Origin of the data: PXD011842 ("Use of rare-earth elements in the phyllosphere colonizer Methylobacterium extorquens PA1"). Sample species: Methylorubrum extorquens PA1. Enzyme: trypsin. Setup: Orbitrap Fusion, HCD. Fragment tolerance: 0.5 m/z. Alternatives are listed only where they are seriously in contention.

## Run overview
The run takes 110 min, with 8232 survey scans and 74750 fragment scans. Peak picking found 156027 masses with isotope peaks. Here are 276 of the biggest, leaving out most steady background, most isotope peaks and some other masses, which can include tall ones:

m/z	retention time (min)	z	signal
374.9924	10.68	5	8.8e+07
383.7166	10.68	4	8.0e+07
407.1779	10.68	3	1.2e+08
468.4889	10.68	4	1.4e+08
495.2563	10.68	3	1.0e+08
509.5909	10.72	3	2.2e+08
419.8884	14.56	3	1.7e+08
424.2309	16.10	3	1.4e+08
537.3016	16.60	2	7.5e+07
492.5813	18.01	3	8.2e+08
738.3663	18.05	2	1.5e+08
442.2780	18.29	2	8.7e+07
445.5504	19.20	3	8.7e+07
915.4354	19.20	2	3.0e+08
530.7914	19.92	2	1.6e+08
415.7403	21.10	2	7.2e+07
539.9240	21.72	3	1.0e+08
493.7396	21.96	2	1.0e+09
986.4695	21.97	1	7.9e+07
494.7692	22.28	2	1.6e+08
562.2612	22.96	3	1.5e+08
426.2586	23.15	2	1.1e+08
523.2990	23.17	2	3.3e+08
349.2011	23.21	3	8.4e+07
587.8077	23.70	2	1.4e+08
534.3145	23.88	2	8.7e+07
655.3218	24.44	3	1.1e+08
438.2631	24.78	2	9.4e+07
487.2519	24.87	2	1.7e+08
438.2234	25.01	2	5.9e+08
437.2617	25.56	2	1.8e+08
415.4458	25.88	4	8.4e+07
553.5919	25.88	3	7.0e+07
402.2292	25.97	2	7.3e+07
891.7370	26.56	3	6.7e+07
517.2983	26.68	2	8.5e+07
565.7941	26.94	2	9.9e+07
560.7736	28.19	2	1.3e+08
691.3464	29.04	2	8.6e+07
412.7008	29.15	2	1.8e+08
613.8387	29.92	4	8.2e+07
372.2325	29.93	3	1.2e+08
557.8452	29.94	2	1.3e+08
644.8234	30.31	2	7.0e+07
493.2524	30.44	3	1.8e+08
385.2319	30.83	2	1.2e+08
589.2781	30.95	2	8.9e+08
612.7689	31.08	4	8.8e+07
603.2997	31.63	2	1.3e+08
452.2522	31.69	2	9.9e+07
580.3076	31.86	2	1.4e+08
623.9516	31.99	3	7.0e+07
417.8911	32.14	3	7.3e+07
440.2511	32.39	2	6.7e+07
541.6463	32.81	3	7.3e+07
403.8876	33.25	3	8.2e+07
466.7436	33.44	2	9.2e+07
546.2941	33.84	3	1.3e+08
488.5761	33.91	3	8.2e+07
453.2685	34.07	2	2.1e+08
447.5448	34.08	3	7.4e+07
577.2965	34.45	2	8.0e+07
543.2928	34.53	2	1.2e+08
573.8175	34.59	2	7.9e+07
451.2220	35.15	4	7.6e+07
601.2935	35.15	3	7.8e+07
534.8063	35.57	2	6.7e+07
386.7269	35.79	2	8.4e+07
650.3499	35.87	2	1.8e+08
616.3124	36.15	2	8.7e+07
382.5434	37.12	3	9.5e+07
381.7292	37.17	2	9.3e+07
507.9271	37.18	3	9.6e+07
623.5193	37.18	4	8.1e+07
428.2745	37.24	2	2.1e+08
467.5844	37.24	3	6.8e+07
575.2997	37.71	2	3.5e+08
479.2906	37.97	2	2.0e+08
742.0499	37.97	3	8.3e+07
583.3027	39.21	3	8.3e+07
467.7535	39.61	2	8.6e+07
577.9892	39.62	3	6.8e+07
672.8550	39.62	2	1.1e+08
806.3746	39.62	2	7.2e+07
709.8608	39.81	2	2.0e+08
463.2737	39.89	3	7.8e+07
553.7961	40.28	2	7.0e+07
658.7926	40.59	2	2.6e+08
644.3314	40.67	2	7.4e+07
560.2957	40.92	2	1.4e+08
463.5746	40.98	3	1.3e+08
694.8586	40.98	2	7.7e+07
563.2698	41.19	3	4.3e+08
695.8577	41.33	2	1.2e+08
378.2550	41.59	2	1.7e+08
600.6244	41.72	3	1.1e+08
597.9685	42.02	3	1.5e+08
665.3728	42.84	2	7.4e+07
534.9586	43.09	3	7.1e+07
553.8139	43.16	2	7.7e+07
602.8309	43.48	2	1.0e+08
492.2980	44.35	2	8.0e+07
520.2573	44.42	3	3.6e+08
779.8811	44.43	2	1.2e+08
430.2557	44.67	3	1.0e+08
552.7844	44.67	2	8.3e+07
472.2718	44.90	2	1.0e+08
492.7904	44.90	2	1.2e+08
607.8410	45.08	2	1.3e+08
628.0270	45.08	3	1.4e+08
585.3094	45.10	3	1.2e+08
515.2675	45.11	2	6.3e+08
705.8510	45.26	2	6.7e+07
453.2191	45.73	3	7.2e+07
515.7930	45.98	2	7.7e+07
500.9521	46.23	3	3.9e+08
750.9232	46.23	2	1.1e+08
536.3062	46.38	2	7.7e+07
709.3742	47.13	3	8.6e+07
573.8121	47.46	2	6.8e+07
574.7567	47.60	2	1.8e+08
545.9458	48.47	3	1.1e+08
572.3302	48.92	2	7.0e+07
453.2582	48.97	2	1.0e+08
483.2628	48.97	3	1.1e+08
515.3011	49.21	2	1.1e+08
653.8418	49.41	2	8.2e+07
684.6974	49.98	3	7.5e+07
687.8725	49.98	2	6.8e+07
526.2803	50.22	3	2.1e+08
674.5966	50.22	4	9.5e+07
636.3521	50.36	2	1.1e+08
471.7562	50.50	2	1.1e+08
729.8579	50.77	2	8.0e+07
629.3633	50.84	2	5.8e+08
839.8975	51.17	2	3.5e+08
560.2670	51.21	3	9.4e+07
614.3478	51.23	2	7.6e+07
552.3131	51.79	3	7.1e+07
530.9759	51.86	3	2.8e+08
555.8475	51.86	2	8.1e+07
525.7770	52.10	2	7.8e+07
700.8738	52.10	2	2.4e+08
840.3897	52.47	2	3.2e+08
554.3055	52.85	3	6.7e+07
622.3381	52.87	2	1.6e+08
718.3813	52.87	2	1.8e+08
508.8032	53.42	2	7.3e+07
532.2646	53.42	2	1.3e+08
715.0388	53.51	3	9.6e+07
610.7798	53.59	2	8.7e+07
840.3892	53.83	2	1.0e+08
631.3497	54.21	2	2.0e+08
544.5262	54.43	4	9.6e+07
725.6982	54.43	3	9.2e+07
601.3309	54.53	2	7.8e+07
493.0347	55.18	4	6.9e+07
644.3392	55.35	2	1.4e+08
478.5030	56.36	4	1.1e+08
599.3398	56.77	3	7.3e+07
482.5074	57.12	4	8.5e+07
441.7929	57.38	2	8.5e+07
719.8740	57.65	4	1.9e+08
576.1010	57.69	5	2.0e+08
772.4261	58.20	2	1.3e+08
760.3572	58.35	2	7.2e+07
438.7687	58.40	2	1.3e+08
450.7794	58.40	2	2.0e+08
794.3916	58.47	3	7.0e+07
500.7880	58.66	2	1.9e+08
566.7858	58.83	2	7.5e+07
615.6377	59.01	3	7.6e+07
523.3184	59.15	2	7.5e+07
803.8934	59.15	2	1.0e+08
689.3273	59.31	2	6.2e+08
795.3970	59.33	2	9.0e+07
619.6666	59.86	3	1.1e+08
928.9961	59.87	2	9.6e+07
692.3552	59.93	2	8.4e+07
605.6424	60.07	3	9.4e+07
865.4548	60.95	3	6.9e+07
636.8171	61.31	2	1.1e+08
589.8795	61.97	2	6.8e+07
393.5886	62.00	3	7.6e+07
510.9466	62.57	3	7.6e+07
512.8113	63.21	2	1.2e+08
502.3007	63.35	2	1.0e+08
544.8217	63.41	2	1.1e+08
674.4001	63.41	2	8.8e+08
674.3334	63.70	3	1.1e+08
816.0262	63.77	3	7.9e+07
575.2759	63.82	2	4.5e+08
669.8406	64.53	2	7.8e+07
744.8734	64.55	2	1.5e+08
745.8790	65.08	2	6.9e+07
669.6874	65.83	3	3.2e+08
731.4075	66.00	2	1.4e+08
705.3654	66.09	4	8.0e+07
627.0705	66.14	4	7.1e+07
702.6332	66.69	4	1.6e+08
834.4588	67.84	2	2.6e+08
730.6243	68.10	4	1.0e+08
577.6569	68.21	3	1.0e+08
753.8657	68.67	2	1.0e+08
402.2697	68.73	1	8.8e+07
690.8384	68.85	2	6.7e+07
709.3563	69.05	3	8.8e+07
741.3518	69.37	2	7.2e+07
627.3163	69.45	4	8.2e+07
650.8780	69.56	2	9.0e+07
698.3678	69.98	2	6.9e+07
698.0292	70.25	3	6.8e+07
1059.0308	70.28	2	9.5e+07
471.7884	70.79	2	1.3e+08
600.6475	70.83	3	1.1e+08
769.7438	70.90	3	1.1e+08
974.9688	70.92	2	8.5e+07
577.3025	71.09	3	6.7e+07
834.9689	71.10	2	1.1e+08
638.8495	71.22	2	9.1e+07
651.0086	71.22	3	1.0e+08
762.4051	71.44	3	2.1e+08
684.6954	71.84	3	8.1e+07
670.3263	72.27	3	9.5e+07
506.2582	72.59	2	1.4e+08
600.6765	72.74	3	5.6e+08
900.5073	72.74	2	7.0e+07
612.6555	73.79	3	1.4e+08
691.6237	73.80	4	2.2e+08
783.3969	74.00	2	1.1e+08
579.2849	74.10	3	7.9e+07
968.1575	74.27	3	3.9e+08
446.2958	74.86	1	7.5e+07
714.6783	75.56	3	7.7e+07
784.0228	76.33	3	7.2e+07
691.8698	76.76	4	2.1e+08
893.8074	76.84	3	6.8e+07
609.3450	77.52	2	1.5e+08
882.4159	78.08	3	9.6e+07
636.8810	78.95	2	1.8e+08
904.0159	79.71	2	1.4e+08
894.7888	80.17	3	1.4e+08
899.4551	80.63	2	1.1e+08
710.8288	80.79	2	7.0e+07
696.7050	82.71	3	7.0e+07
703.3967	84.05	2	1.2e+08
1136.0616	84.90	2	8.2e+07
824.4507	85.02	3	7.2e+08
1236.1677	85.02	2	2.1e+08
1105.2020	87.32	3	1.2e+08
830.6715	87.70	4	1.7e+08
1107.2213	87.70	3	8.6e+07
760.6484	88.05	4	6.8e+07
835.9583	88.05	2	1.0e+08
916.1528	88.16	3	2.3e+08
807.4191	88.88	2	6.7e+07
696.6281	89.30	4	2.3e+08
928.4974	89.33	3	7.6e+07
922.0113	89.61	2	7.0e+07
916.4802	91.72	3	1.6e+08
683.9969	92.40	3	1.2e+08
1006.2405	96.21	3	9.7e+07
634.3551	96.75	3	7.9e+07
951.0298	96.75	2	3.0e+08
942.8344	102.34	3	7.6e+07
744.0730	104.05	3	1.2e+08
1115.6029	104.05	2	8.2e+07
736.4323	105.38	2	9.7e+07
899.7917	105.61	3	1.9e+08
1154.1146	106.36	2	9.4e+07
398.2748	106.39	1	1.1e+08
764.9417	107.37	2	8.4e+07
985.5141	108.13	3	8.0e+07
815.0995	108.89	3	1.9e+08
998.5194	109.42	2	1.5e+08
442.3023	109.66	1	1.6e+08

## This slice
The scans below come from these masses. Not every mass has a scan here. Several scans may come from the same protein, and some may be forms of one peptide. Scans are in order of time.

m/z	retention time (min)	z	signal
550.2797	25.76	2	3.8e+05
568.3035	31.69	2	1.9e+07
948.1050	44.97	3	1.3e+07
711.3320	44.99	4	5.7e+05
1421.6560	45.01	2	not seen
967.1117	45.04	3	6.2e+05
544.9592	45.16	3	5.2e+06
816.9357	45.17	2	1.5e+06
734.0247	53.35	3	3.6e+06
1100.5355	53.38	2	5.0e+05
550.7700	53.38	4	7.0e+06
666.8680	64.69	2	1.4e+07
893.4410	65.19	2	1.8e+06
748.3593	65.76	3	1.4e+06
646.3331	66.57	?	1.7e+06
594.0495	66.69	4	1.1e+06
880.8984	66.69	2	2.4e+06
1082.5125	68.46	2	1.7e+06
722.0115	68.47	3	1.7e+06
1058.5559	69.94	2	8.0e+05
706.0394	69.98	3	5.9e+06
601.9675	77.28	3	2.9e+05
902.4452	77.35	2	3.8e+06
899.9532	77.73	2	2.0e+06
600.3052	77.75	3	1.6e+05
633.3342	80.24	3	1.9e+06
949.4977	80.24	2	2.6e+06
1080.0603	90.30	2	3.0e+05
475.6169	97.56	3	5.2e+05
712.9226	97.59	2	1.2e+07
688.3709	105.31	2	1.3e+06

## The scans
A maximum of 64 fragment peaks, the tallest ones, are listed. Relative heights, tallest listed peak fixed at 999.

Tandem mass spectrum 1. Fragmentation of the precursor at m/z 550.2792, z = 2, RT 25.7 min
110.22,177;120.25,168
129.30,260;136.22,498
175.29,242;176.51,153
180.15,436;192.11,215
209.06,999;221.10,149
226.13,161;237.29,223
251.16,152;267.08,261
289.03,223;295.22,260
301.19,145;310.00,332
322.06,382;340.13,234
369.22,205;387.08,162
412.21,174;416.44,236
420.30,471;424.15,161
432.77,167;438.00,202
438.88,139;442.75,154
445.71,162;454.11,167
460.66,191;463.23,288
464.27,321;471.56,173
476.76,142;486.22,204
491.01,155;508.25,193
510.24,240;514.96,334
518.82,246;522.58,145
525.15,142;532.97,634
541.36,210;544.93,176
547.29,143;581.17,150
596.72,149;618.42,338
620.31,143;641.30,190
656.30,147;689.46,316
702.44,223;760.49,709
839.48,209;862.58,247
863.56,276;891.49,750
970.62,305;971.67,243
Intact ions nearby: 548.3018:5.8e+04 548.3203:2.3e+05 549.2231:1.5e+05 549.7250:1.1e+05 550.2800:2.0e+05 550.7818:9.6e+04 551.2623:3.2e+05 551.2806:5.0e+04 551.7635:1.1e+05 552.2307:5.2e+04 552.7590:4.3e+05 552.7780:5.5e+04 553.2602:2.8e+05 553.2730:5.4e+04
Interpreted peaks:
* 110.22 = immonium H
* 175.29 = y1
* 209.06 = b2
* 310.00 = y6^2+
* 340.13 = b3
* 464.27 = b5-18
* 514.96 = y10^2+
* 541.36 = precursor-18^2+
* 547.29 = y5
* 618.42 = y6
* 689.46 = y7
* 760.49 = y8
* 891.49 = y9
Call: AHMAAAGLAMR
Est. probability: 99%
Not ruled out: n/a

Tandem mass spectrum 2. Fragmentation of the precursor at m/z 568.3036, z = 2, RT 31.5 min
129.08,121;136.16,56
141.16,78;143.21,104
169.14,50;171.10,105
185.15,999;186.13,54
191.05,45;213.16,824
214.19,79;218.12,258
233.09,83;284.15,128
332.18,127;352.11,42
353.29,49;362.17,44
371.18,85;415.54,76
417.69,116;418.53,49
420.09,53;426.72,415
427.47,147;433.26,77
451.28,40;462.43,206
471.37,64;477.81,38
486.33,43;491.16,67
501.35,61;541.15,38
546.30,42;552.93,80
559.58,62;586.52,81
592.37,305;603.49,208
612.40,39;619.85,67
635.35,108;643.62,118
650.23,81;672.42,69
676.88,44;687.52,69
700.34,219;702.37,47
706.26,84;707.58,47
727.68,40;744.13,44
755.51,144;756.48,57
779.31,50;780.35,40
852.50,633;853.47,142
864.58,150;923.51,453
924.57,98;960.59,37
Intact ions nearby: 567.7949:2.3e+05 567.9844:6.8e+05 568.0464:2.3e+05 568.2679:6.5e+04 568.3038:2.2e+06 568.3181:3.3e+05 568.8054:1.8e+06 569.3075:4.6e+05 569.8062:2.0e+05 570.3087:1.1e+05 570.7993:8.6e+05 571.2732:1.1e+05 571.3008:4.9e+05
Interpreted peaks:
* 129.08 = y1-18
* 136.16 = immonium Y
* 185.15 = a2
* 213.16 = b2
* 218.12 = y2
* 284.15 = b3
* 353.29 = a4
* 420.09 = y4
* 426.72 = y8^2+
* 462.43 = y9^2+
* 491.16 = y5
* 592.37 = y6
* 755.51 = y7
* 756.48 = y7 13C
* 852.50 = y8
* 853.47 = y8 13C
* 923.51 = y9
* 924.57 = y9 13C
Call: VIAPYTASDAK
Est. probability: 99%
Not ruled out: n/a

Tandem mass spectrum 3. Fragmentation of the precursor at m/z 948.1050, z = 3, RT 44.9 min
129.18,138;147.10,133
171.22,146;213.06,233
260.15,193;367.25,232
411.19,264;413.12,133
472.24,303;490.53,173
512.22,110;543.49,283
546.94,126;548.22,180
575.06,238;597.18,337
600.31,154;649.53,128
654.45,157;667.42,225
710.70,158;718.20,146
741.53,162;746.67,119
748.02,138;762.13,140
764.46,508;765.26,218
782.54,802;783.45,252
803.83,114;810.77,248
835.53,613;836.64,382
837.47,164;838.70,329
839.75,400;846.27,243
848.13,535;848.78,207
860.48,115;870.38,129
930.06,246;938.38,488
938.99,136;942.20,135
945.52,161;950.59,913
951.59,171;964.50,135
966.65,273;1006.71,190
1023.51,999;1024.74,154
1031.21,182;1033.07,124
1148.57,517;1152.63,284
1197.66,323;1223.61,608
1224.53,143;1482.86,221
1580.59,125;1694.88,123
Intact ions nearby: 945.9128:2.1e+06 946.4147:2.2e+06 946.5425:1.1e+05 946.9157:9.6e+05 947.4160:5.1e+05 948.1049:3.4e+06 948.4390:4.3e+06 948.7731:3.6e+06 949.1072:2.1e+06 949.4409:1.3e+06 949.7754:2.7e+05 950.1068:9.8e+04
Interpreted peaks:
* 129.18 = y1-18
* 147.10 = y1
* 575.06 = b14^2+
* 649.53 = y7
* 654.45 = b8
* 746.67 = b17^2+
* 764.46 = y8
* 782.54 = b10
* 783.45 = b10 13C
* 810.77 = b18^2+
* 835.53 = y9
* 836.64 = y9 13C
* 846.27 = b19^2+
* 848.13 = y17^2+
* 930.06 = b21-18^2+
* 938.99 = b21^2+
* 942.20 = precursor-18^3+
* 950.59 = b12
* 951.59 = b12 13C
* 966.65 = y10
* 1023.51 = y11
* 1031.21 = y21^2+ or b23-18^2+
* 1152.63 = y12
* 1223.61 = y13
* 1224.53 = y13 13C
* 1482.86 = y15
* 1694.88 = y17
Call: GKPDGAAGGAPAPTPDMQAEGMADTSAATAK
Est. probability: 99%
Not ruled out: n/a

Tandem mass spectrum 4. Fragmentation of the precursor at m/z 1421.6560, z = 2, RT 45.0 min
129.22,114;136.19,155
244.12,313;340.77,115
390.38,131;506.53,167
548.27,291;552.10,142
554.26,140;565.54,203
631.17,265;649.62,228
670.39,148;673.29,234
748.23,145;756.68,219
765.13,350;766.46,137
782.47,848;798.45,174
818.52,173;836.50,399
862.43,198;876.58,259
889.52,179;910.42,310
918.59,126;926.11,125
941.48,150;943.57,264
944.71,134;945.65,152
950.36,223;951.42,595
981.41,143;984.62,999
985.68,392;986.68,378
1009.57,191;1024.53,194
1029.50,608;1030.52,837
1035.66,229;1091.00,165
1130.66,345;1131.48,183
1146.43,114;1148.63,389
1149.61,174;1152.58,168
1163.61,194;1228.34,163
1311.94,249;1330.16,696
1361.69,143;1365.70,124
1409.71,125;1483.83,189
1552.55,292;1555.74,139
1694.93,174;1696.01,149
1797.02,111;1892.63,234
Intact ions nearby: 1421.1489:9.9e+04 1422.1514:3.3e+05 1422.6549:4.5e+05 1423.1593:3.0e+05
The same neutral mass as scan 3, in a different charge state and at about the same time. Recurring here: that scan's b10, b12, y12 and y17.
Interpreted peaks:
* 129.22 = y1-18
* 390.38 = y4
* 548.27 = y6
* 782.47 = b10
* 818.52 = y9-17
* 862.43 = b11-17
* 889.52 = y18-18^2+
* 910.42 = b20^2+
* 950.36 = b12
* 1029.50 = b13-18
* 1030.52 = b13-17
* 1130.66 = b14-18
* 1148.63 = b14
* 1149.61 = b14 13C
* 1152.58 = y12
* 1694.93 = y17
* 1696.01 = y17 13C
* 1892.63 = y19
Call: GKPDGAAGGAPAPTPDMQAEGMADTSAATAK
Est. probability: 90%
Not ruled out: n/a

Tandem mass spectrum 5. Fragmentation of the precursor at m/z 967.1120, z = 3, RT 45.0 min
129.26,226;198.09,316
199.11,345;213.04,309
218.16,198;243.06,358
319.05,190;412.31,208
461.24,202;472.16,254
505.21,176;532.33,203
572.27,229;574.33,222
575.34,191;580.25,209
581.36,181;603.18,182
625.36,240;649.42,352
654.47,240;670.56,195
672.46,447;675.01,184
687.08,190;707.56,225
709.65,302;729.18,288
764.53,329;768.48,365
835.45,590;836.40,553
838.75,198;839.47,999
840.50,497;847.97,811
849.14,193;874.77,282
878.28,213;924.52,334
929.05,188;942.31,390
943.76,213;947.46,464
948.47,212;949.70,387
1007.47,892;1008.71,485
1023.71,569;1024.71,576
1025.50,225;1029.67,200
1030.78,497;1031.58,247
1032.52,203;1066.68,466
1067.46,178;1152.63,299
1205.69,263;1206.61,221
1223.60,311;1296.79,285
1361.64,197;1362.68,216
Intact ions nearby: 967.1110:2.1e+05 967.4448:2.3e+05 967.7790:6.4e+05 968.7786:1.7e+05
Interpreted peaks:
* 129.26 = y1-18
* 218.16 = y2
* 243.06 = b2
* 319.05 = y3 or b7-18^2+
* 461.24 = y5
* 649.42 = y7
* 654.47 = b7
* 709.65 = b16^2+
* 764.53 = y8
* 768.48 = b9
* 835.45 = y9
* 839.47 = b10
* 840.50 = b10 13C
* 847.97 = y17^2+
* 874.77 = b19^2+
* 1007.47 = b12
* 1023.71 = y11
* 1030.78 = y21^2+
* 1066.68 = y22^2+
* 1152.63 = y12
* 1205.69 = b14
* 1206.61 = b14 13C
* 1223.60 = y13
Call: [+57.0215]-GKPDGAAGGAPAPTPDMQAEGMADTSAATAK
Est. probability: 50%
Not ruled out: n/a

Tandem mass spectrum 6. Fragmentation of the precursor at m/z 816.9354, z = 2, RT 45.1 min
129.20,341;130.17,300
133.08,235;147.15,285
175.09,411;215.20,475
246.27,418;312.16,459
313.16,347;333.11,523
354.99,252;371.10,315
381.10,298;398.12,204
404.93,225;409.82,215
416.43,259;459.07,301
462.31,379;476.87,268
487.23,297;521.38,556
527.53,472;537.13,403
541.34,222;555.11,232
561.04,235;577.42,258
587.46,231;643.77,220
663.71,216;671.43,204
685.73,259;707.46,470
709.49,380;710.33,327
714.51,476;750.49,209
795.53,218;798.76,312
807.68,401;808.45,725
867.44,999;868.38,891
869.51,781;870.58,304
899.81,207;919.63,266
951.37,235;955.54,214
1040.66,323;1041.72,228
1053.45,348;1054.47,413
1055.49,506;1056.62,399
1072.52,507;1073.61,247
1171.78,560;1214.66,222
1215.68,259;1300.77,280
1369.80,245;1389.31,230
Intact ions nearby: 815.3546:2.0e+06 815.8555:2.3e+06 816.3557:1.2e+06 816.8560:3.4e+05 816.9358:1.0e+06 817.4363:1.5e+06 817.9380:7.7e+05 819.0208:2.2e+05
Interpreted peaks:
* 129.20 = y1-18
* 147.15 = y1
* 215.20 = b2
* 246.27 = y2
* 333.11 = y3
* 371.10 = b3
* 462.31 = y4
* 537.13 = b10^2+
* 714.51 = b6
* 807.68 = precursor-18^2+
* 919.63 = y9
* 955.54 = b9-18
* 1072.52 = b10
* 1073.61 = b10 13C
* 1171.78 = b11
* 1300.77 = b12
* 1369.80 = b13-18
Call: TIRPMDSATVVESVK
Est. probability: 99%
Not ruled out: n/a

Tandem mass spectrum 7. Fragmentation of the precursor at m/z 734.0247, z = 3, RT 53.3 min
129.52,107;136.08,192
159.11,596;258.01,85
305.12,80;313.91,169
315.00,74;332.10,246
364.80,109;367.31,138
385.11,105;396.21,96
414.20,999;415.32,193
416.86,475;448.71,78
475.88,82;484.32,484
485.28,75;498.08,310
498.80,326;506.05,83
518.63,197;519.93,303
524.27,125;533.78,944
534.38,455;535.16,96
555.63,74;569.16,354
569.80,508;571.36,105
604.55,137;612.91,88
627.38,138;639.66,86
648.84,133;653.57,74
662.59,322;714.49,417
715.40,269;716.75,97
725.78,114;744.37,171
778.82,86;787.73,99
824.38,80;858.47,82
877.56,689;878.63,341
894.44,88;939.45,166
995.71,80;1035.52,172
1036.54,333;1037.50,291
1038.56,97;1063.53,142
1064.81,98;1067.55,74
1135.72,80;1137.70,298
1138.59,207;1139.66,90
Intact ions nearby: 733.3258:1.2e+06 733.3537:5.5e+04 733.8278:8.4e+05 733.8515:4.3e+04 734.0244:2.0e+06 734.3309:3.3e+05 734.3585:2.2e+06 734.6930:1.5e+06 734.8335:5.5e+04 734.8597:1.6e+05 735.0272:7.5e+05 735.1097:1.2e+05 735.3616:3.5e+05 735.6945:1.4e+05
Interpreted peaks:
* 136.08 = immonium Y
* 159.11 = immonium W
* 414.20 = y4
* 415.32 = y4 13C
* 416.86 = b8^2+
* 498.08 = b9^2+
* 533.78 = b10^2+
* 569.16 = b11^2+
* 627.38 = y6
* 653.57 = b12-18^2+
* 662.59 = b12^2+
* 714.49 = y7
* 787.73 = b14^2+
* 877.56 = y8
* 878.63 = y8 13C
* 1063.53 = y9
* 1137.70 = b11
* 1138.59 = b11 13C
Call: VGAQHSHDYAAWYSNVPGLK
Est. probability: 90%
Not ruled out: n/a

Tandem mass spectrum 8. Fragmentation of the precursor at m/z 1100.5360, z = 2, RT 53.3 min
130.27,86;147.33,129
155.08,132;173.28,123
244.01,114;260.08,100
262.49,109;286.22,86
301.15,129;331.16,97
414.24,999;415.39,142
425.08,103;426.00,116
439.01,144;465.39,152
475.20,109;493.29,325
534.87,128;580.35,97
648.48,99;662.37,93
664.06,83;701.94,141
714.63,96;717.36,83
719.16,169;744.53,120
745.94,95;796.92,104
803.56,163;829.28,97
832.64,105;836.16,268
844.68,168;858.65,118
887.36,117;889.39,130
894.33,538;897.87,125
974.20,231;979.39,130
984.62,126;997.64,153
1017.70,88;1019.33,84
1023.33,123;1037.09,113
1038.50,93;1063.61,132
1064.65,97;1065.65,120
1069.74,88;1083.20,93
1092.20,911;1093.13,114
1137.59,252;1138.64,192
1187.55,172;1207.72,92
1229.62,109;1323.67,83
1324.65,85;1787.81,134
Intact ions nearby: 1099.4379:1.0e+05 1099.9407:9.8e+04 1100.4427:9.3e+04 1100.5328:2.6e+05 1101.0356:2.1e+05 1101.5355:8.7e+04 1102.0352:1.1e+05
The same neutral mass as scan 7, in a different charge state and at about the same time. Recurring here: scan 7's b11, b12^2+, y4 and y9.
Interpreted peaks:
* 414.24 = y4
* 415.39 = y4 13C
* 465.39 = a5
* 475.20 = b5-18
* 493.29 = b5
* 580.35 = b6
* 662.37 = b12^2+
* 717.36 = b7
* 894.33 = b16^2+
* 1038.50 = a10
* 1063.61 = y9
* 1064.65 = y9 13C
* 1137.59 = b11
* 1138.64 = b11 13C
* 1323.67 = b12
* 1324.65 = b12 13C
Call: VGAQHSHDYAAWYSNVPGLK
Est. probability: 99%
Not ruled out: n/a

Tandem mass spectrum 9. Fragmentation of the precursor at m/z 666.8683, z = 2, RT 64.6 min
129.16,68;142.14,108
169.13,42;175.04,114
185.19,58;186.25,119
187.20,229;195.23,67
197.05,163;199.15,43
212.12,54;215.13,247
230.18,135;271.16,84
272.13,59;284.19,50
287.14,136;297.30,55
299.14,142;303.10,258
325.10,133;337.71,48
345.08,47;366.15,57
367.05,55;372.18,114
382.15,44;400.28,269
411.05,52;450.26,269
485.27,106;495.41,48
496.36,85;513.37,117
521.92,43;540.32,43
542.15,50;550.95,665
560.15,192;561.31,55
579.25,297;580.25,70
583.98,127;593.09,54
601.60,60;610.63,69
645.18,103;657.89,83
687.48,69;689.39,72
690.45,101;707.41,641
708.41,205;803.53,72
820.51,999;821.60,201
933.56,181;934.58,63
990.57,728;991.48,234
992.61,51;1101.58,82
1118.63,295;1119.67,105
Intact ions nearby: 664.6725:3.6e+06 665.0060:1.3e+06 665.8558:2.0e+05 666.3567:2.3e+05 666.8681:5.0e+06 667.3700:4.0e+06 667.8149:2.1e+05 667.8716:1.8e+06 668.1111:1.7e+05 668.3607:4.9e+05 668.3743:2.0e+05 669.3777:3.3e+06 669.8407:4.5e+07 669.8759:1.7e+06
Interpreted peaks:
* 175.04 = y1
* 187.20 = a2
* 215.13 = b2
* 303.10 = y3
* 372.18 = a4
* 382.15 = b4-18
* 400.28 = b4
* 450.26 = y4
* 485.27 = a5
* 495.41 = b5-18
* 496.36 = b5-17
* 513.37 = b5
* 550.95 = y10-18^2+
* 560.15 = y10^2+
* 579.25 = y5
* 580.25 = y5 13C
* 657.89 = precursor-18^2+
* 689.39 = y6-18
* 690.45 = y6-17
* 707.41 = y6
* 708.41 = y6 13C
* 803.53 = y7-17
* 820.51 = y7
* 821.60 = y7 13C
* 933.56 = y8
* 934.58 = y8 13C
* 990.57 = y9
* 991.48 = y9 13C
* 1101.58 = y10-17
* 1118.63 = y10
* 1119.67 = y10 13C
Call: ITQGLLQEFGAR
Est. probability: 99%
Not ruled out: n/a

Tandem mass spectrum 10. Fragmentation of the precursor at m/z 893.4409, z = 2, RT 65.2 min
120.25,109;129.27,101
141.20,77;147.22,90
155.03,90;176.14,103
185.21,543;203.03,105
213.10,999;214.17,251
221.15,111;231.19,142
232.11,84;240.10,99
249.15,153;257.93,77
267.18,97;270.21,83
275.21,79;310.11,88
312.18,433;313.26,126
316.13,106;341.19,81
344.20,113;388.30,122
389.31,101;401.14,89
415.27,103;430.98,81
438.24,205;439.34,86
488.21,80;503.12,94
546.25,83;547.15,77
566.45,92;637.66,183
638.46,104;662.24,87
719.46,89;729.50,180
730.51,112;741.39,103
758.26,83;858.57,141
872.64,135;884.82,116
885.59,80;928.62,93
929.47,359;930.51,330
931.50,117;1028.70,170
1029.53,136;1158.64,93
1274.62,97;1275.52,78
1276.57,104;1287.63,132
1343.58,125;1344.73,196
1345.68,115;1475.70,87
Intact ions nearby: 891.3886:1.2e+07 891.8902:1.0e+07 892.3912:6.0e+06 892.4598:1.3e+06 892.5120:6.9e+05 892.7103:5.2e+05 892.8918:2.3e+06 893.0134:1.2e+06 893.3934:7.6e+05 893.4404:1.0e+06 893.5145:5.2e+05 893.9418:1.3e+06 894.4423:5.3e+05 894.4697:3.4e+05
Interpreted peaks:
* 147.22 = y1
* 185.21 = a2
* 213.10 = b2
* 310.11 = y2
* 312.18 = b3
* 415.27 = a4
* 438.24 = y4
* 566.45 = y5
* 729.50 = y6
* 730.51 = y6 13C
* 758.26 = b7
* 858.57 = y7
* 928.62 = b9
* 929.47 = y8
* 1028.70 = y9
* 1029.53 = y9 13C
* 1343.58 = y12
Call: VLVMGEEVAEYQGAYK
Est. probability: 99%
Not ruled out: n/a

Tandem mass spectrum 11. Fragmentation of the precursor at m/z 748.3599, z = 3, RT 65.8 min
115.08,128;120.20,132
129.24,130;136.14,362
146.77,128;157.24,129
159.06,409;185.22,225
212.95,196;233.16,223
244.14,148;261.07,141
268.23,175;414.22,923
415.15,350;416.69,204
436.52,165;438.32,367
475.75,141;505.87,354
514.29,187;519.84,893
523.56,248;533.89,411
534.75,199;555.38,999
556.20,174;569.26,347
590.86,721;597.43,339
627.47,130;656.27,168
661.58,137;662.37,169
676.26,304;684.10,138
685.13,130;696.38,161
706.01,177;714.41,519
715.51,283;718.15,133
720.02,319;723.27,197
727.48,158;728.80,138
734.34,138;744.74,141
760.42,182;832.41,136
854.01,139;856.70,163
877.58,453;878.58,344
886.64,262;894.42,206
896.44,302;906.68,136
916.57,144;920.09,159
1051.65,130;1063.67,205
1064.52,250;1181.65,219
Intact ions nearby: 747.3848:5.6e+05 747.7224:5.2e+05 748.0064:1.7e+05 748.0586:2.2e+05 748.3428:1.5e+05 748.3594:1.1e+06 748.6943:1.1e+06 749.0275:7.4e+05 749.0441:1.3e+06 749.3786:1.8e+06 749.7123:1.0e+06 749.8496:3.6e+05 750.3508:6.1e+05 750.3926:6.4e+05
Interpreted peaks:
* 115.08 = a1
* 136.14 = immonium Y
* 159.06 = immonium W
* 414.22 = y4
* 415.15 = y4 13C
* 438.32 = b8^2+
* 519.84 = b9^2+
* 555.38 = b10^2+
* 590.86 = b11^2+
* 627.47 = y6
* 684.10 = b12^2+
* 696.38 = y7-18
* 714.41 = y7
* 715.51 = y7 13C
* 760.42 = b7
* 877.58 = y8
* 1063.67 = y9
Call: [+43.0058]-VGAQHSHDYAAWYSNVPGLK
Est. probability: 25%
Not ruled out: n/a

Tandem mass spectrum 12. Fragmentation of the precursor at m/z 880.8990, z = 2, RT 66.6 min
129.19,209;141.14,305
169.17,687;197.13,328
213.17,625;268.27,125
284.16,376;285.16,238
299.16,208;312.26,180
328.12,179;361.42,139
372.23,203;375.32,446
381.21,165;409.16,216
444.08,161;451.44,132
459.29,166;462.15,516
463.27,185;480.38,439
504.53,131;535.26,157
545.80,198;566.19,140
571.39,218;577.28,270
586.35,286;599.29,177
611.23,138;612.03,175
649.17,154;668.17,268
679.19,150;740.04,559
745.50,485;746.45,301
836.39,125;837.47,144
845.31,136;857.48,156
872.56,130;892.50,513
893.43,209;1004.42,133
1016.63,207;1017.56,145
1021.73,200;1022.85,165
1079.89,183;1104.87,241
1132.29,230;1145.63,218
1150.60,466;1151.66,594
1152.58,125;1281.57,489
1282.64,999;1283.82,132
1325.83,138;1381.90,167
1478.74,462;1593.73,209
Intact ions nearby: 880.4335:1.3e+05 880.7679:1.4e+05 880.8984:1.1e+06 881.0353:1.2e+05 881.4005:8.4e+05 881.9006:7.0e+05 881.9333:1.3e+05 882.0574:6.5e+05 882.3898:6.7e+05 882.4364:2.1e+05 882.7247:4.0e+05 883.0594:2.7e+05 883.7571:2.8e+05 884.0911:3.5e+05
Interpreted peaks:
* 129.19 = y1-18
* 141.14 = a2
* 169.17 = b2
* 284.16 = b3
* 375.32 = y3
* 381.21 = b4
* 462.15 = y4
* 463.27 = y4 13C
* 480.38 = b5
* 577.28 = y5
* 611.23 = b6
* 745.50 = y7
* 746.45 = y7 13C
* 892.50 = y8
* 893.43 = y8 13C
* 1004.42 = y9-17
* 1016.63 = b9
* 1017.56 = b9 13C
* 1021.73 = y9
* 1022.85 = y9 13C
* 1150.60 = y10
* 1281.57 = y11
Call: APDPVMEEFPADSPMK
Est. probability: 99%
Not ruled out: n/a

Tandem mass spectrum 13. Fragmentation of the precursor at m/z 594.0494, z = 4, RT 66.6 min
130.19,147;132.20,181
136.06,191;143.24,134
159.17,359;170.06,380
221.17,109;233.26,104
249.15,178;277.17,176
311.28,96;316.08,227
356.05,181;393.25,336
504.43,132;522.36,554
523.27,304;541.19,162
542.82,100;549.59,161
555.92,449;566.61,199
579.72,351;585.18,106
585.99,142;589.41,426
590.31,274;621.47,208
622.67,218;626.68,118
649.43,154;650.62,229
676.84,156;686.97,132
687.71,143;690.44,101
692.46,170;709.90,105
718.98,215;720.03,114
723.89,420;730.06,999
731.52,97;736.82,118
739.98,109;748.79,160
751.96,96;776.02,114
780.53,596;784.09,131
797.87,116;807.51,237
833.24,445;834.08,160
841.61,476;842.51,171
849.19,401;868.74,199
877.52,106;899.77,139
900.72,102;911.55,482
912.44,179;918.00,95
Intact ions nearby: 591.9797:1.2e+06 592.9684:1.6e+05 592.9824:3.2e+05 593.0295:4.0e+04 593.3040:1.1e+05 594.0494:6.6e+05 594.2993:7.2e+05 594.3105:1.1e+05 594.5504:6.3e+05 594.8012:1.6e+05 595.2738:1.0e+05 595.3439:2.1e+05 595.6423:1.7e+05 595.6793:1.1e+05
Interpreted peaks:
* 159.17 = immonium W
* 316.08 = b2
* 393.25 = y3
* 522.36 = y4
* 542.82 = b9^2+
* 566.61 = y16^3+
* 621.47 = y5
* 649.43 = a5 or y18^3+
* 686.97 = y19^3+
* 692.46 = y6
* 730.06 = y20^3+
* 751.96 = y14^2+
* 780.53 = y15^2+
* 784.09 = b14^2+
* 807.51 = y7
* 841.61 = b15^2+
* 849.19 = y16^2+
* 899.77 = y17^2+
Call: WEIFTHGGRNPTGIDAVEFAR
Est. probability: 99%
Not ruled out: n/a

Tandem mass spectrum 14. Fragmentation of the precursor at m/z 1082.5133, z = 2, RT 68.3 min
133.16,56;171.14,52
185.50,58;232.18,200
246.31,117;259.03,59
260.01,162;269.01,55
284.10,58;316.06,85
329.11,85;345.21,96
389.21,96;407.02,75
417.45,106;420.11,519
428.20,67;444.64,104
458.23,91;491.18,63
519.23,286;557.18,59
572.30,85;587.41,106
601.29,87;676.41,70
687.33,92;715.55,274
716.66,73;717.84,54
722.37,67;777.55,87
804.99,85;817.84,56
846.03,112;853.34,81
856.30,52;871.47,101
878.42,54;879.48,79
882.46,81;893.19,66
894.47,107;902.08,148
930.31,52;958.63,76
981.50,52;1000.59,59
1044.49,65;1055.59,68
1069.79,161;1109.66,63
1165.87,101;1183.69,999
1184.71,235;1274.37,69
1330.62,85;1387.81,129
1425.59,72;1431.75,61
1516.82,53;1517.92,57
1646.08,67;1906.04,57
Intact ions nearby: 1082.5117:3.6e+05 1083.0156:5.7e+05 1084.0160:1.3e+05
Interpreted peaks:
* 133.16 = a1
* 232.18 = a2
* 246.31 = y2
* 260.01 = b2
* 345.21 = y3
* 420.11 = b3
* 458.23 = y4
* 491.18 = a4
* 519.23 = b4
* 587.41 = y5
* 715.55 = y7
* 716.66 = y7 13C
* 777.55 = b6
* 871.47 = y9
* 958.63 = y10
* 981.50 = b8
* 1183.69 = y12
* 1184.71 = y12 13C
* 1330.62 = y13
* 1387.81 = y14
* 1431.75 = b13-18
* 1516.82 = y15
* 1517.92 = y15 13C
* 1646.08 = y16
Call: C[+57.0215]VC[+57.0215]VEEGFPQSGVGAEIVAR
Est. probability: 99%
Not ruled out: n/a

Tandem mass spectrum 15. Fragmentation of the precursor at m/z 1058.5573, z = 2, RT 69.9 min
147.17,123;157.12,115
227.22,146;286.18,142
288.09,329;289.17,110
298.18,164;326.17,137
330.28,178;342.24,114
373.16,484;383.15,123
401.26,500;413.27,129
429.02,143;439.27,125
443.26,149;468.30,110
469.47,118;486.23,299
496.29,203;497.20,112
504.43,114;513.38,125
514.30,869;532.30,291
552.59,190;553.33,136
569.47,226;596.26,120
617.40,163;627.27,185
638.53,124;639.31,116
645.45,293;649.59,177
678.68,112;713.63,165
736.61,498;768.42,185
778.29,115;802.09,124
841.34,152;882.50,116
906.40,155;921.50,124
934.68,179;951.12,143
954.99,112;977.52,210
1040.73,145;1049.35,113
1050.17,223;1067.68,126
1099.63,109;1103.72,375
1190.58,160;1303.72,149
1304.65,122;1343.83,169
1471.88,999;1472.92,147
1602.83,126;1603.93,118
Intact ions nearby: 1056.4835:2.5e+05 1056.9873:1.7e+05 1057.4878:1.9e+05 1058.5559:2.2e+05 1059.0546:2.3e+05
Interpreted peaks:
* 147.17 = y1
* 288.09 = b3
* 373.16 = a4
* 383.15 = b4-18
* 401.26 = b4
* 486.23 = a5
* 496.29 = b5-18
* 514.30 = b5
* 552.59 = y10^2+
* 617.40 = a6
* 627.27 = b6-18
* 645.45 = y6 or b6
* 736.61 = y14^2+
* 802.09 = y15^2+
* 1103.72 = y10
* 1190.58 = y11
* 1303.72 = y12
* 1304.65 = y12 13C
* 1471.88 = y14
* 1472.92 = y14 13C
* 1602.83 = y15
* 1603.93 = y15 13C
Call: ATDILMPALSPTMEEGKLAK
Est. probability: 90%
Not ruled out: n/a

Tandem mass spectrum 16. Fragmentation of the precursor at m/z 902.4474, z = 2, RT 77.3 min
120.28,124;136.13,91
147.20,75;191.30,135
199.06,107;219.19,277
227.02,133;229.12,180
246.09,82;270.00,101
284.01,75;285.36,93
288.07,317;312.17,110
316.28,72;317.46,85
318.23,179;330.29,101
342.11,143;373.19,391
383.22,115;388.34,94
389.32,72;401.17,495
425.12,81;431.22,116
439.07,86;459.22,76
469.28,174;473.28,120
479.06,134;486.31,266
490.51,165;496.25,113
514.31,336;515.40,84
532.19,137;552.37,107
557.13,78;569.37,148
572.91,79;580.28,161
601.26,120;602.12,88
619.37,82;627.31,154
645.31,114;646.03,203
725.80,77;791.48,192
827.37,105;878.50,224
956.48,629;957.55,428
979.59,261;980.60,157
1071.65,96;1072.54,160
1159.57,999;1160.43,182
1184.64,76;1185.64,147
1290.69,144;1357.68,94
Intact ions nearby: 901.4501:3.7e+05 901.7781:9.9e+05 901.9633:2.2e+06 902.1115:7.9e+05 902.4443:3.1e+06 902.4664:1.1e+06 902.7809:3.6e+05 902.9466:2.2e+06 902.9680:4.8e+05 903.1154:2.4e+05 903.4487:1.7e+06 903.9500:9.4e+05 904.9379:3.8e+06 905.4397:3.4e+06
Relative to scan 15, the neutral mass is about 312.22 Da lighter. Recurring here: that scan's b3, b4, b5 and y1. Moved by the same mass, divided by the ion's charge: scan 15's y10 to 791.48 (y7 here), y11 to 878.50 (y8 here), y14 to 1159.57 (y11 here), y14^2+ to 580.28 (y11^2+ here), y15 to 1290.69 (y12 here).
Interpreted peaks:
* 147.20 = y1
* 270.00 = b3-18
* 288.07 = b3
* 316.28 = y3-17
* 373.19 = a4
* 383.22 = b4-18
* 401.17 = b4
* 486.31 = a5
* 496.25 = b5-18 or y9^2+
* 514.31 = b5
* 515.40 = b5 13C
* 580.28 = y11^2+
* 627.31 = b6-18
* 645.31 = b6
* 646.03 = y12^2+
* 791.48 = y7
* 878.50 = y8
* 1159.57 = y11
* 1160.43 = y11 13C
* 1290.69 = y12
Call: ATDILMPALSPTMEEGK
Est. probability: 99%
Not ruled out: n/a

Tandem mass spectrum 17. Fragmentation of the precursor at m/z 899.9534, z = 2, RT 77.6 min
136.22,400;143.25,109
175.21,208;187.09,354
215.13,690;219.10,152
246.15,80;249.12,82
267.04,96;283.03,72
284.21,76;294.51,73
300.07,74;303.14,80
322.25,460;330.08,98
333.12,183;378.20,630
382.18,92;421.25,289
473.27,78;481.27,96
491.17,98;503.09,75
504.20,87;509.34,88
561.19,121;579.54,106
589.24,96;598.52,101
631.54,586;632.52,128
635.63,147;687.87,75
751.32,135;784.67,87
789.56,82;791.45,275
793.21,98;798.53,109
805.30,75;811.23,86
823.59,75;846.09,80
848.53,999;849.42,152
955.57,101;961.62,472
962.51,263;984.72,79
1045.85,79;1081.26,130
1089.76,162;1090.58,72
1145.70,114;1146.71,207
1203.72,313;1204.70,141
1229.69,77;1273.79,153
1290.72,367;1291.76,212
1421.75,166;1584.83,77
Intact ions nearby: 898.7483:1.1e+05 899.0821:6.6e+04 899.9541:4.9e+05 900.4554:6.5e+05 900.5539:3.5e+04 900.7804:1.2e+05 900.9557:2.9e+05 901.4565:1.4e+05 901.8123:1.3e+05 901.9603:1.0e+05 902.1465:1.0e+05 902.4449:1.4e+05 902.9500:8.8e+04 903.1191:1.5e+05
Interpreted peaks:
* 136.22 = immonium Y
* 175.21 = y1
* 187.09 = a2
* 215.13 = b2
* 322.25 = y2
* 378.20 = b3
* 421.25 = y3
* 481.27 = a4
* 491.17 = b4-18
* 509.34 = b4
* 631.54 = y5
* 632.52 = y5 13C
* 791.45 = y6
* 793.21 = y14^2+
* 848.53 = y7
* 849.42 = y7 13C
* 961.62 = y8
* 962.51 = y8 13C
* 1089.76 = y9
* 1090.58 = y9 13C
* 1146.71 = y10
* 1203.72 = y11
* 1204.70 = y11 13C
* 1273.79 = y12-17
* 1290.72 = y12
* 1291.76 = y12 13C
* 1421.75 = y13
* 1584.83 = y14
Call: TLYMSGGQLGC[+57.0215]PIVFR
Est. probability: 99%
Not ruled out: n/a

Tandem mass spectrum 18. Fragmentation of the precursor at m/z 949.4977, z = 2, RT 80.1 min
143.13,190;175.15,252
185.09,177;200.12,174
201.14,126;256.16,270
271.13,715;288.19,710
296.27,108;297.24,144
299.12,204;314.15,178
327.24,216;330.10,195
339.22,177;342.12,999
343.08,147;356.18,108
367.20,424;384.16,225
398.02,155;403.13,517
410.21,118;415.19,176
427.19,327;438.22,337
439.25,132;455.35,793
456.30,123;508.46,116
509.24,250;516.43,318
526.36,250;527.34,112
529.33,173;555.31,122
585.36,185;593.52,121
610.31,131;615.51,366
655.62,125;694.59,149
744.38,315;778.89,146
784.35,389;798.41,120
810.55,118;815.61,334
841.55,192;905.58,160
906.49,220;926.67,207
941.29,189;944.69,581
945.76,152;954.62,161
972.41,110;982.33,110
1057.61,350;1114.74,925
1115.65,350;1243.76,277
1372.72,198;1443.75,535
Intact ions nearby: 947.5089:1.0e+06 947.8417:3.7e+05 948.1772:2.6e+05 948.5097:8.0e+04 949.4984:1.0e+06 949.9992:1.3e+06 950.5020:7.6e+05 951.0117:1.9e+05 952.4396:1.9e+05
Interpreted peaks:
* 143.13 = b2
* 175.15 = y1
* 271.13 = b3
* 288.19 = y2
* 314.15 = a4
* 342.12 = b4
* 403.13 = y3
* 438.22 = b5-17
* 439.25 = b5-17 13C
* 455.35 = b5
* 456.30 = b5 13C
* 508.46 = b6-18
* 509.24 = b6-17
* 516.43 = y4
* 526.36 = b6
* 527.34 = b6 13C
* 529.33 = y9^2+
* 615.51 = y5
* 655.62 = b7
* 744.38 = y6
* 778.89 = y14^2+
* 784.35 = b8
* 798.41 = y7-17
* 815.61 = y7
* 841.55 = b9
* 944.69 = y8
* 945.76 = y8 13C
* 954.62 = b10
* 1057.61 = y9
* 1114.74 = y10
* 1115.65 = y10 13C
* 1243.76 = y11
* 1372.72 = y12
* 1443.75 = y13
Call: AAQALAEEGIEAEVIDLR
Est. probability: 99%
Not ruled out: n/a

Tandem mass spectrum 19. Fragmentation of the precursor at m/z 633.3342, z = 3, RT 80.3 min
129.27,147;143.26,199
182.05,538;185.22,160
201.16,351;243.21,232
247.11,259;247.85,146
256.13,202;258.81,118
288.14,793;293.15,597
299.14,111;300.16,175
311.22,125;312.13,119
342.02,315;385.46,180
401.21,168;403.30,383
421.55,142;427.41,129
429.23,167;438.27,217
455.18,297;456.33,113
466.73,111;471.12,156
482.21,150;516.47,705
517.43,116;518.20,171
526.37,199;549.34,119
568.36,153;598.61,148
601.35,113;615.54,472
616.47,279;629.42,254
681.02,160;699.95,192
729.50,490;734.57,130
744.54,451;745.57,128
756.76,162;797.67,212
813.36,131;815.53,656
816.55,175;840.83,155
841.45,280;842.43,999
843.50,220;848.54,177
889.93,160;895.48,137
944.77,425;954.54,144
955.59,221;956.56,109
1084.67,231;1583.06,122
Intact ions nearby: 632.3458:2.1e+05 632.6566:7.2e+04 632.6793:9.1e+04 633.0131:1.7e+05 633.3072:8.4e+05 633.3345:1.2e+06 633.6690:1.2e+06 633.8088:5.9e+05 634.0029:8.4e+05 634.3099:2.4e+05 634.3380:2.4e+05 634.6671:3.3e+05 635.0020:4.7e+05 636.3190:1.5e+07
Same neutral mass as scan 18, in a different charge state and at about the same time. The peaks in common include scan 18's b10, y2, y3, y4, y5, y6, y7 and y8.
Interpreted peaks:
* 143.26 = b2
* 243.21 = a3
* 258.81 = y4^2+
* 288.14 = y2
* 342.02 = b4
* 403.30 = y3
* 421.55 = b9^2+
* 427.41 = a5
* 438.27 = b5-17
* 455.18 = b5
* 456.33 = b5 13C
* 516.47 = y4
* 517.43 = y4 13C
* 526.37 = b6
* 615.54 = y5
* 744.54 = y6
* 745.57 = y6 13C
* 815.53 = y7
* 816.55 = y7 13C
* 841.45 = b9
* 944.77 = y8
* 954.54 = b10
Call: AAQALAEEGIEAEVIDLR
Est. probability: 99%
Not ruled out: n/a

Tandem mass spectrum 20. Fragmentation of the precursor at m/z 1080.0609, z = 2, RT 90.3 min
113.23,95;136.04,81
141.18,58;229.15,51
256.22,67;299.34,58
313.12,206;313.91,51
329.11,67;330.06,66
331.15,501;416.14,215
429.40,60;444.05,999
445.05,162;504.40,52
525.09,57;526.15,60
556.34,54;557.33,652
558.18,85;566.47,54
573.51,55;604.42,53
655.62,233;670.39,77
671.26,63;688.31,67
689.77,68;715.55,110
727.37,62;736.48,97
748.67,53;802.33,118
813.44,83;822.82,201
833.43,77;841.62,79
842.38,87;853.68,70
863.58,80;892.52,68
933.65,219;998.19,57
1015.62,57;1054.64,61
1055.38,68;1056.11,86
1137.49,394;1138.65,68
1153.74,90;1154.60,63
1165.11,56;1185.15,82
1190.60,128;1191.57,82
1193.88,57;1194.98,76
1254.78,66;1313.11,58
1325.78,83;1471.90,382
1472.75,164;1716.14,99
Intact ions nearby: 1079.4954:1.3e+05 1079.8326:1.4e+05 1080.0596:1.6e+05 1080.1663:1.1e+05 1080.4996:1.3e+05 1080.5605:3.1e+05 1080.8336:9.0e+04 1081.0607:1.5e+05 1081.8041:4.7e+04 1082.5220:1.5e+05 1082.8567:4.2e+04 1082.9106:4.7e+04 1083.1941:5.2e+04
Interpreted peaks:
* 313.12 = b3-18
* 331.15 = b3 or y3
* 416.14 = a4
* 444.05 = b4
* 445.05 = b4 13C
* 557.33 = b5
* 558.18 = b5 13C
* 670.39 = b6-18
* 688.31 = b6
* 727.37 = y14-18^2+
* 736.48 = y14^2+
* 802.33 = y15^2+
* 1153.74 = b11
* 1154.60 = b11 13C
* 1190.60 = y11
* 1191.57 = y11 13C
* 1254.78 = b12
* 1471.90 = y14
* 1472.75 = y14 13C
* 1716.14 = y16
Call: [+43.0058]-ATDILMPALSPTMEEGKLAK
Est. probability: 35%
Not ruled out: n/a

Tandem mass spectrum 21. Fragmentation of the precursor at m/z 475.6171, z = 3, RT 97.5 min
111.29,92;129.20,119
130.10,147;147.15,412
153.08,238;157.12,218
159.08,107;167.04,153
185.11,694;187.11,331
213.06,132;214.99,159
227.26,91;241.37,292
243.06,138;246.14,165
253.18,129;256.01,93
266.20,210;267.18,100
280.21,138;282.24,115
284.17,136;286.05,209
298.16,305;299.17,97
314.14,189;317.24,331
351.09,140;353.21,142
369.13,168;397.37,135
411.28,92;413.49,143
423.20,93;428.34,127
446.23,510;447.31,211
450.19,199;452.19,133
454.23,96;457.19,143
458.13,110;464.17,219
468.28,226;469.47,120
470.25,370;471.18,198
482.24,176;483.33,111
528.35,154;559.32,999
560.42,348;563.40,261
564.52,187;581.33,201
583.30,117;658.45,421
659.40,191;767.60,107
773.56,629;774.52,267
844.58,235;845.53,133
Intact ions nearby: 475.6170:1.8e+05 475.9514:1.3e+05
Interpreted peaks:
* 130.10 = y1-17
* 147.15 = y1
* 157.12 = a2
* 185.11 = b2
* 246.14 = y2
* 280.21 = b3-18 or y5^2+
* 298.16 = b3
* 317.24 = y3
* 423.20 = y8^2+
* 446.23 = y4
* 447.31 = y4 13C
* 482.24 = b5
* 559.32 = y5
* 560.42 = y5 13C
* 563.40 = b6-18
* 581.33 = b6
* 658.45 = y6
* 659.40 = y6 13C
* 773.56 = y7
* 774.52 = y7 13C
Call: LALPSVADVIEAVK
Est. probability: 99%
Not ruled out: n/a

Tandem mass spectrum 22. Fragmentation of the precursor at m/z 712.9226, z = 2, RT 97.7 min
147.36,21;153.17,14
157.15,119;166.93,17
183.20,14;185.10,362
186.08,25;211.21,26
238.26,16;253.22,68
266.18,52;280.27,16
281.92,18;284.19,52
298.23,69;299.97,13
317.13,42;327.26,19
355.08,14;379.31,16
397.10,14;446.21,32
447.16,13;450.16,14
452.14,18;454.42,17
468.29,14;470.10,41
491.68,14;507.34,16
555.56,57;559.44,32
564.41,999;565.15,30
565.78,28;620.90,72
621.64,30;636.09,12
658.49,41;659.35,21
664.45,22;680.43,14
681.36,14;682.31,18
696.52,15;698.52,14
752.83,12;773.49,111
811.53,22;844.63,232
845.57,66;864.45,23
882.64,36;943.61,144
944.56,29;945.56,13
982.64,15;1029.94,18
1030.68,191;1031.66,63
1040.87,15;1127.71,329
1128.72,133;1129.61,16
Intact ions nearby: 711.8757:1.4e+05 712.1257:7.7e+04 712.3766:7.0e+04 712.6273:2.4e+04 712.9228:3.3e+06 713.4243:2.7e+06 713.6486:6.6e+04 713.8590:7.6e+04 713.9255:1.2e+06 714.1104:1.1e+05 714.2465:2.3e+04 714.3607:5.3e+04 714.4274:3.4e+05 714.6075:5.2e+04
Same neutral mass as scan 21, in a different charge state and at about the same time. The peaks in common include scan 21's b2, b3, y1, y3, y4, y5, y6 and y7.
Interpreted peaks:
* 147.36 = y1
* 157.15 = a2
* 185.10 = b2
* 298.23 = b3
* 317.13 = y3
* 446.21 = y4
* 447.16 = y4 13C
* 559.44 = y5
* 564.41 = y11^2+
* 620.90 = y12^2+
* 658.49 = y6
* 659.35 = y6 13C
* 773.49 = y7
* 844.63 = y8
* 845.57 = y8 13C
* 943.61 = y9
* 944.56 = y9 13C
* 1030.68 = y10
* 1031.66 = y10 13C
* 1127.71 = y11
* 1128.72 = y11 13C
Call: LALPSVADVIEAVK
Est. probability: 99%
Not ruled out: n/a

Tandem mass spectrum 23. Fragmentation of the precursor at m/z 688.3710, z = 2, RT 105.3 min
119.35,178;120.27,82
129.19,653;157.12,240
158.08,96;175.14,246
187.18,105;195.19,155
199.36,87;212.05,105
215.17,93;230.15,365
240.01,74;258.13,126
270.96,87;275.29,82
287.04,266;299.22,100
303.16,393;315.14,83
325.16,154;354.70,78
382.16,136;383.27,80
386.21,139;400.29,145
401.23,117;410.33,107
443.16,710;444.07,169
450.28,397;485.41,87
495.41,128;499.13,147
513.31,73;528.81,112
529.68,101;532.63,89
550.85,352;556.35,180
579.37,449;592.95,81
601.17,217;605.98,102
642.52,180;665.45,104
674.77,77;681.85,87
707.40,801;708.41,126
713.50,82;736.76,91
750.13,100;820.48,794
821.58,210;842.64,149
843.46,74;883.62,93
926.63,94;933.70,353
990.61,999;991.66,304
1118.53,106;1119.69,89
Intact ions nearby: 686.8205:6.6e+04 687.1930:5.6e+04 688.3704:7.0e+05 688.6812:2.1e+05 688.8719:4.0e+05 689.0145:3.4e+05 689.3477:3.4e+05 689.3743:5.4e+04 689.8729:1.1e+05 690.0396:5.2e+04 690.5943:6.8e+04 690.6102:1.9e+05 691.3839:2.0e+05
Relative to scan 9, this peptide measures about 43.01 Da heavier. Recurring here: that scan's y3, y4, y5, y6, y7, y8, y9 and y10. Shifted by that mass: scan 9's b2 to 258.13, b4 to 443.16, b5 to 556.35.
Interpreted peaks:
* 129.19 = a1
* 157.12 = b1
* 175.14 = y1
* 230.15 = a2
* 240.01 = b2-18
* 258.13 = b2
* 303.16 = y3
* 386.21 = b3
* 443.16 = b4
* 444.07 = b4 13C
* 450.28 = y4
* 550.85 = y10-18^2+
* 556.35 = b5
* 579.37 = y5
* 707.40 = y6
* 708.41 = y6 13C
* 820.48 = y7
* 821.58 = y7 13C
* 926.63 = b8
* 933.70 = y8
* 990.61 = y9
* 991.66 = y9 13C
* 1118.53 = y10
* 1119.69 = y10 13C
Call: [+43.0058]-ITQGLLQEFGAR
Est. probability: 90%
Not ruled out: n/a

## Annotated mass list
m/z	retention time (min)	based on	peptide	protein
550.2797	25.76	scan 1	AHMAAAGLAMR	hisF
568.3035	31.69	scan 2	VIAPYTASDAK	pdhB
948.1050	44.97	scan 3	GKPDGAAGGAPAPTPDMQAEGMADTSAATAK	pdhB
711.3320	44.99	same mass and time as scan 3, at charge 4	GKPDGAAGGAPAPTPDMQAEGMADTSAATAK	pdhB
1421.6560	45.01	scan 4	GKPDGAAGGAPAPTPDMQAEGMADTSAATAK	pdhB
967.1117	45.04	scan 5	[+57.0215]-GKPDGAAGGAPAPTPDMQAEGMADTSAATAK (only a guess)	pdhB, if the peptide is right
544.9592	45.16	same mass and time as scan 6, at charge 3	TIRPMDSATVVESVK	pdhB
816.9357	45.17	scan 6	TIRPMDSATVVESVK	pdhB
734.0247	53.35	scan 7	VGAQHSHDYAAWYSNVPGLK	pdhB
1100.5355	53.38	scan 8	VGAQHSHDYAAWYSNVPGLK	pdhB
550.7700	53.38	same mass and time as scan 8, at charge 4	VGAQHSHDYAAWYSNVPGLK	pdhB
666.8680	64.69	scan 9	ITQGLLQEFGAR	pdhB
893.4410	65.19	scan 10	VLVMGEEVAEYQGAYK	pdhB
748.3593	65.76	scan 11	[+43.0058]-VGAQHSHDYAAWYSNVPGLK (only a guess)	pdhB, if the peptide is right
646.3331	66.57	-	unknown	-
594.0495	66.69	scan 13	WEIFTHGGRNPTGIDAVEFAR	hisF
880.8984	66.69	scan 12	APDPVMEEFPADSPMK	pdhB
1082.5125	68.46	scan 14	C[+57.0215]VC[+57.0215]VEEGFPQSGVGAEIVAR	pdhB
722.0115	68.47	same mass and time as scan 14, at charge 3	C[+57.0215]VC[+57.0215]VEEGFPQSGVGAEIVAR	pdhB
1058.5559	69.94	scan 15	ATDILMPALSPTMEEGKLAK	pdhB
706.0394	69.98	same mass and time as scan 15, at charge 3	ATDILMPALSPTMEEGKLAK	pdhB
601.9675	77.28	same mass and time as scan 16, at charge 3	ATDILMPALSPTMEEGK	pdhB
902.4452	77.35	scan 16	ATDILMPALSPTMEEGK	pdhB
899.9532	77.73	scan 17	TLYMSGGQLGC[+57.0215]PIVFR	pdhB
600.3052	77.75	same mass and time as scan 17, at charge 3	TLYMSGGQLGC[+57.0215]PIVFR	pdhB
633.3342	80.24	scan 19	AAQALAEEGIEAEVIDLR	pdhB
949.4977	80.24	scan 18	AAQALAEEGIEAEVIDLR	pdhB
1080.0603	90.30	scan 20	[+43.0058]-ATDILMPALSPTMEEGKLAK (only a guess)	pdhB, if the peptide is right
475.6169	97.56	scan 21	LALPSVADVIEAVK	pdhB
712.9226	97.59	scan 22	LALPSVADVIEAVK	pdhB
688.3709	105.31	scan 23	[+43.0058]-ITQGLLQEFGAR	pdhB

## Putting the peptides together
- Scans 1 and 13: 2 peptides of Imidazole glycerol phosphate synthase subunit HisF (hisF, A9W5U0, Methylorubrum extorquens). These scans cover residues 143-163 and 245-255 of its 258 residues.
- Scans 2, 3, 4, 6, 7, 8, 9, 10, 12, 14, 15, 16, 17, 18, 19, 21, 22 and 23: 13 peptides of Pyruvate dehydrogenase E1 component subunit beta (pdhB, A0A2N9AQK6, Methylorubrum extorquens). These scans cover residues 2-21, 94-124, 143-158, 180-207, 257-272, 281-311, 376-408, 413-432 and 464-477 of its 482 residues. Scans 5, 11 and 20 may belong here too.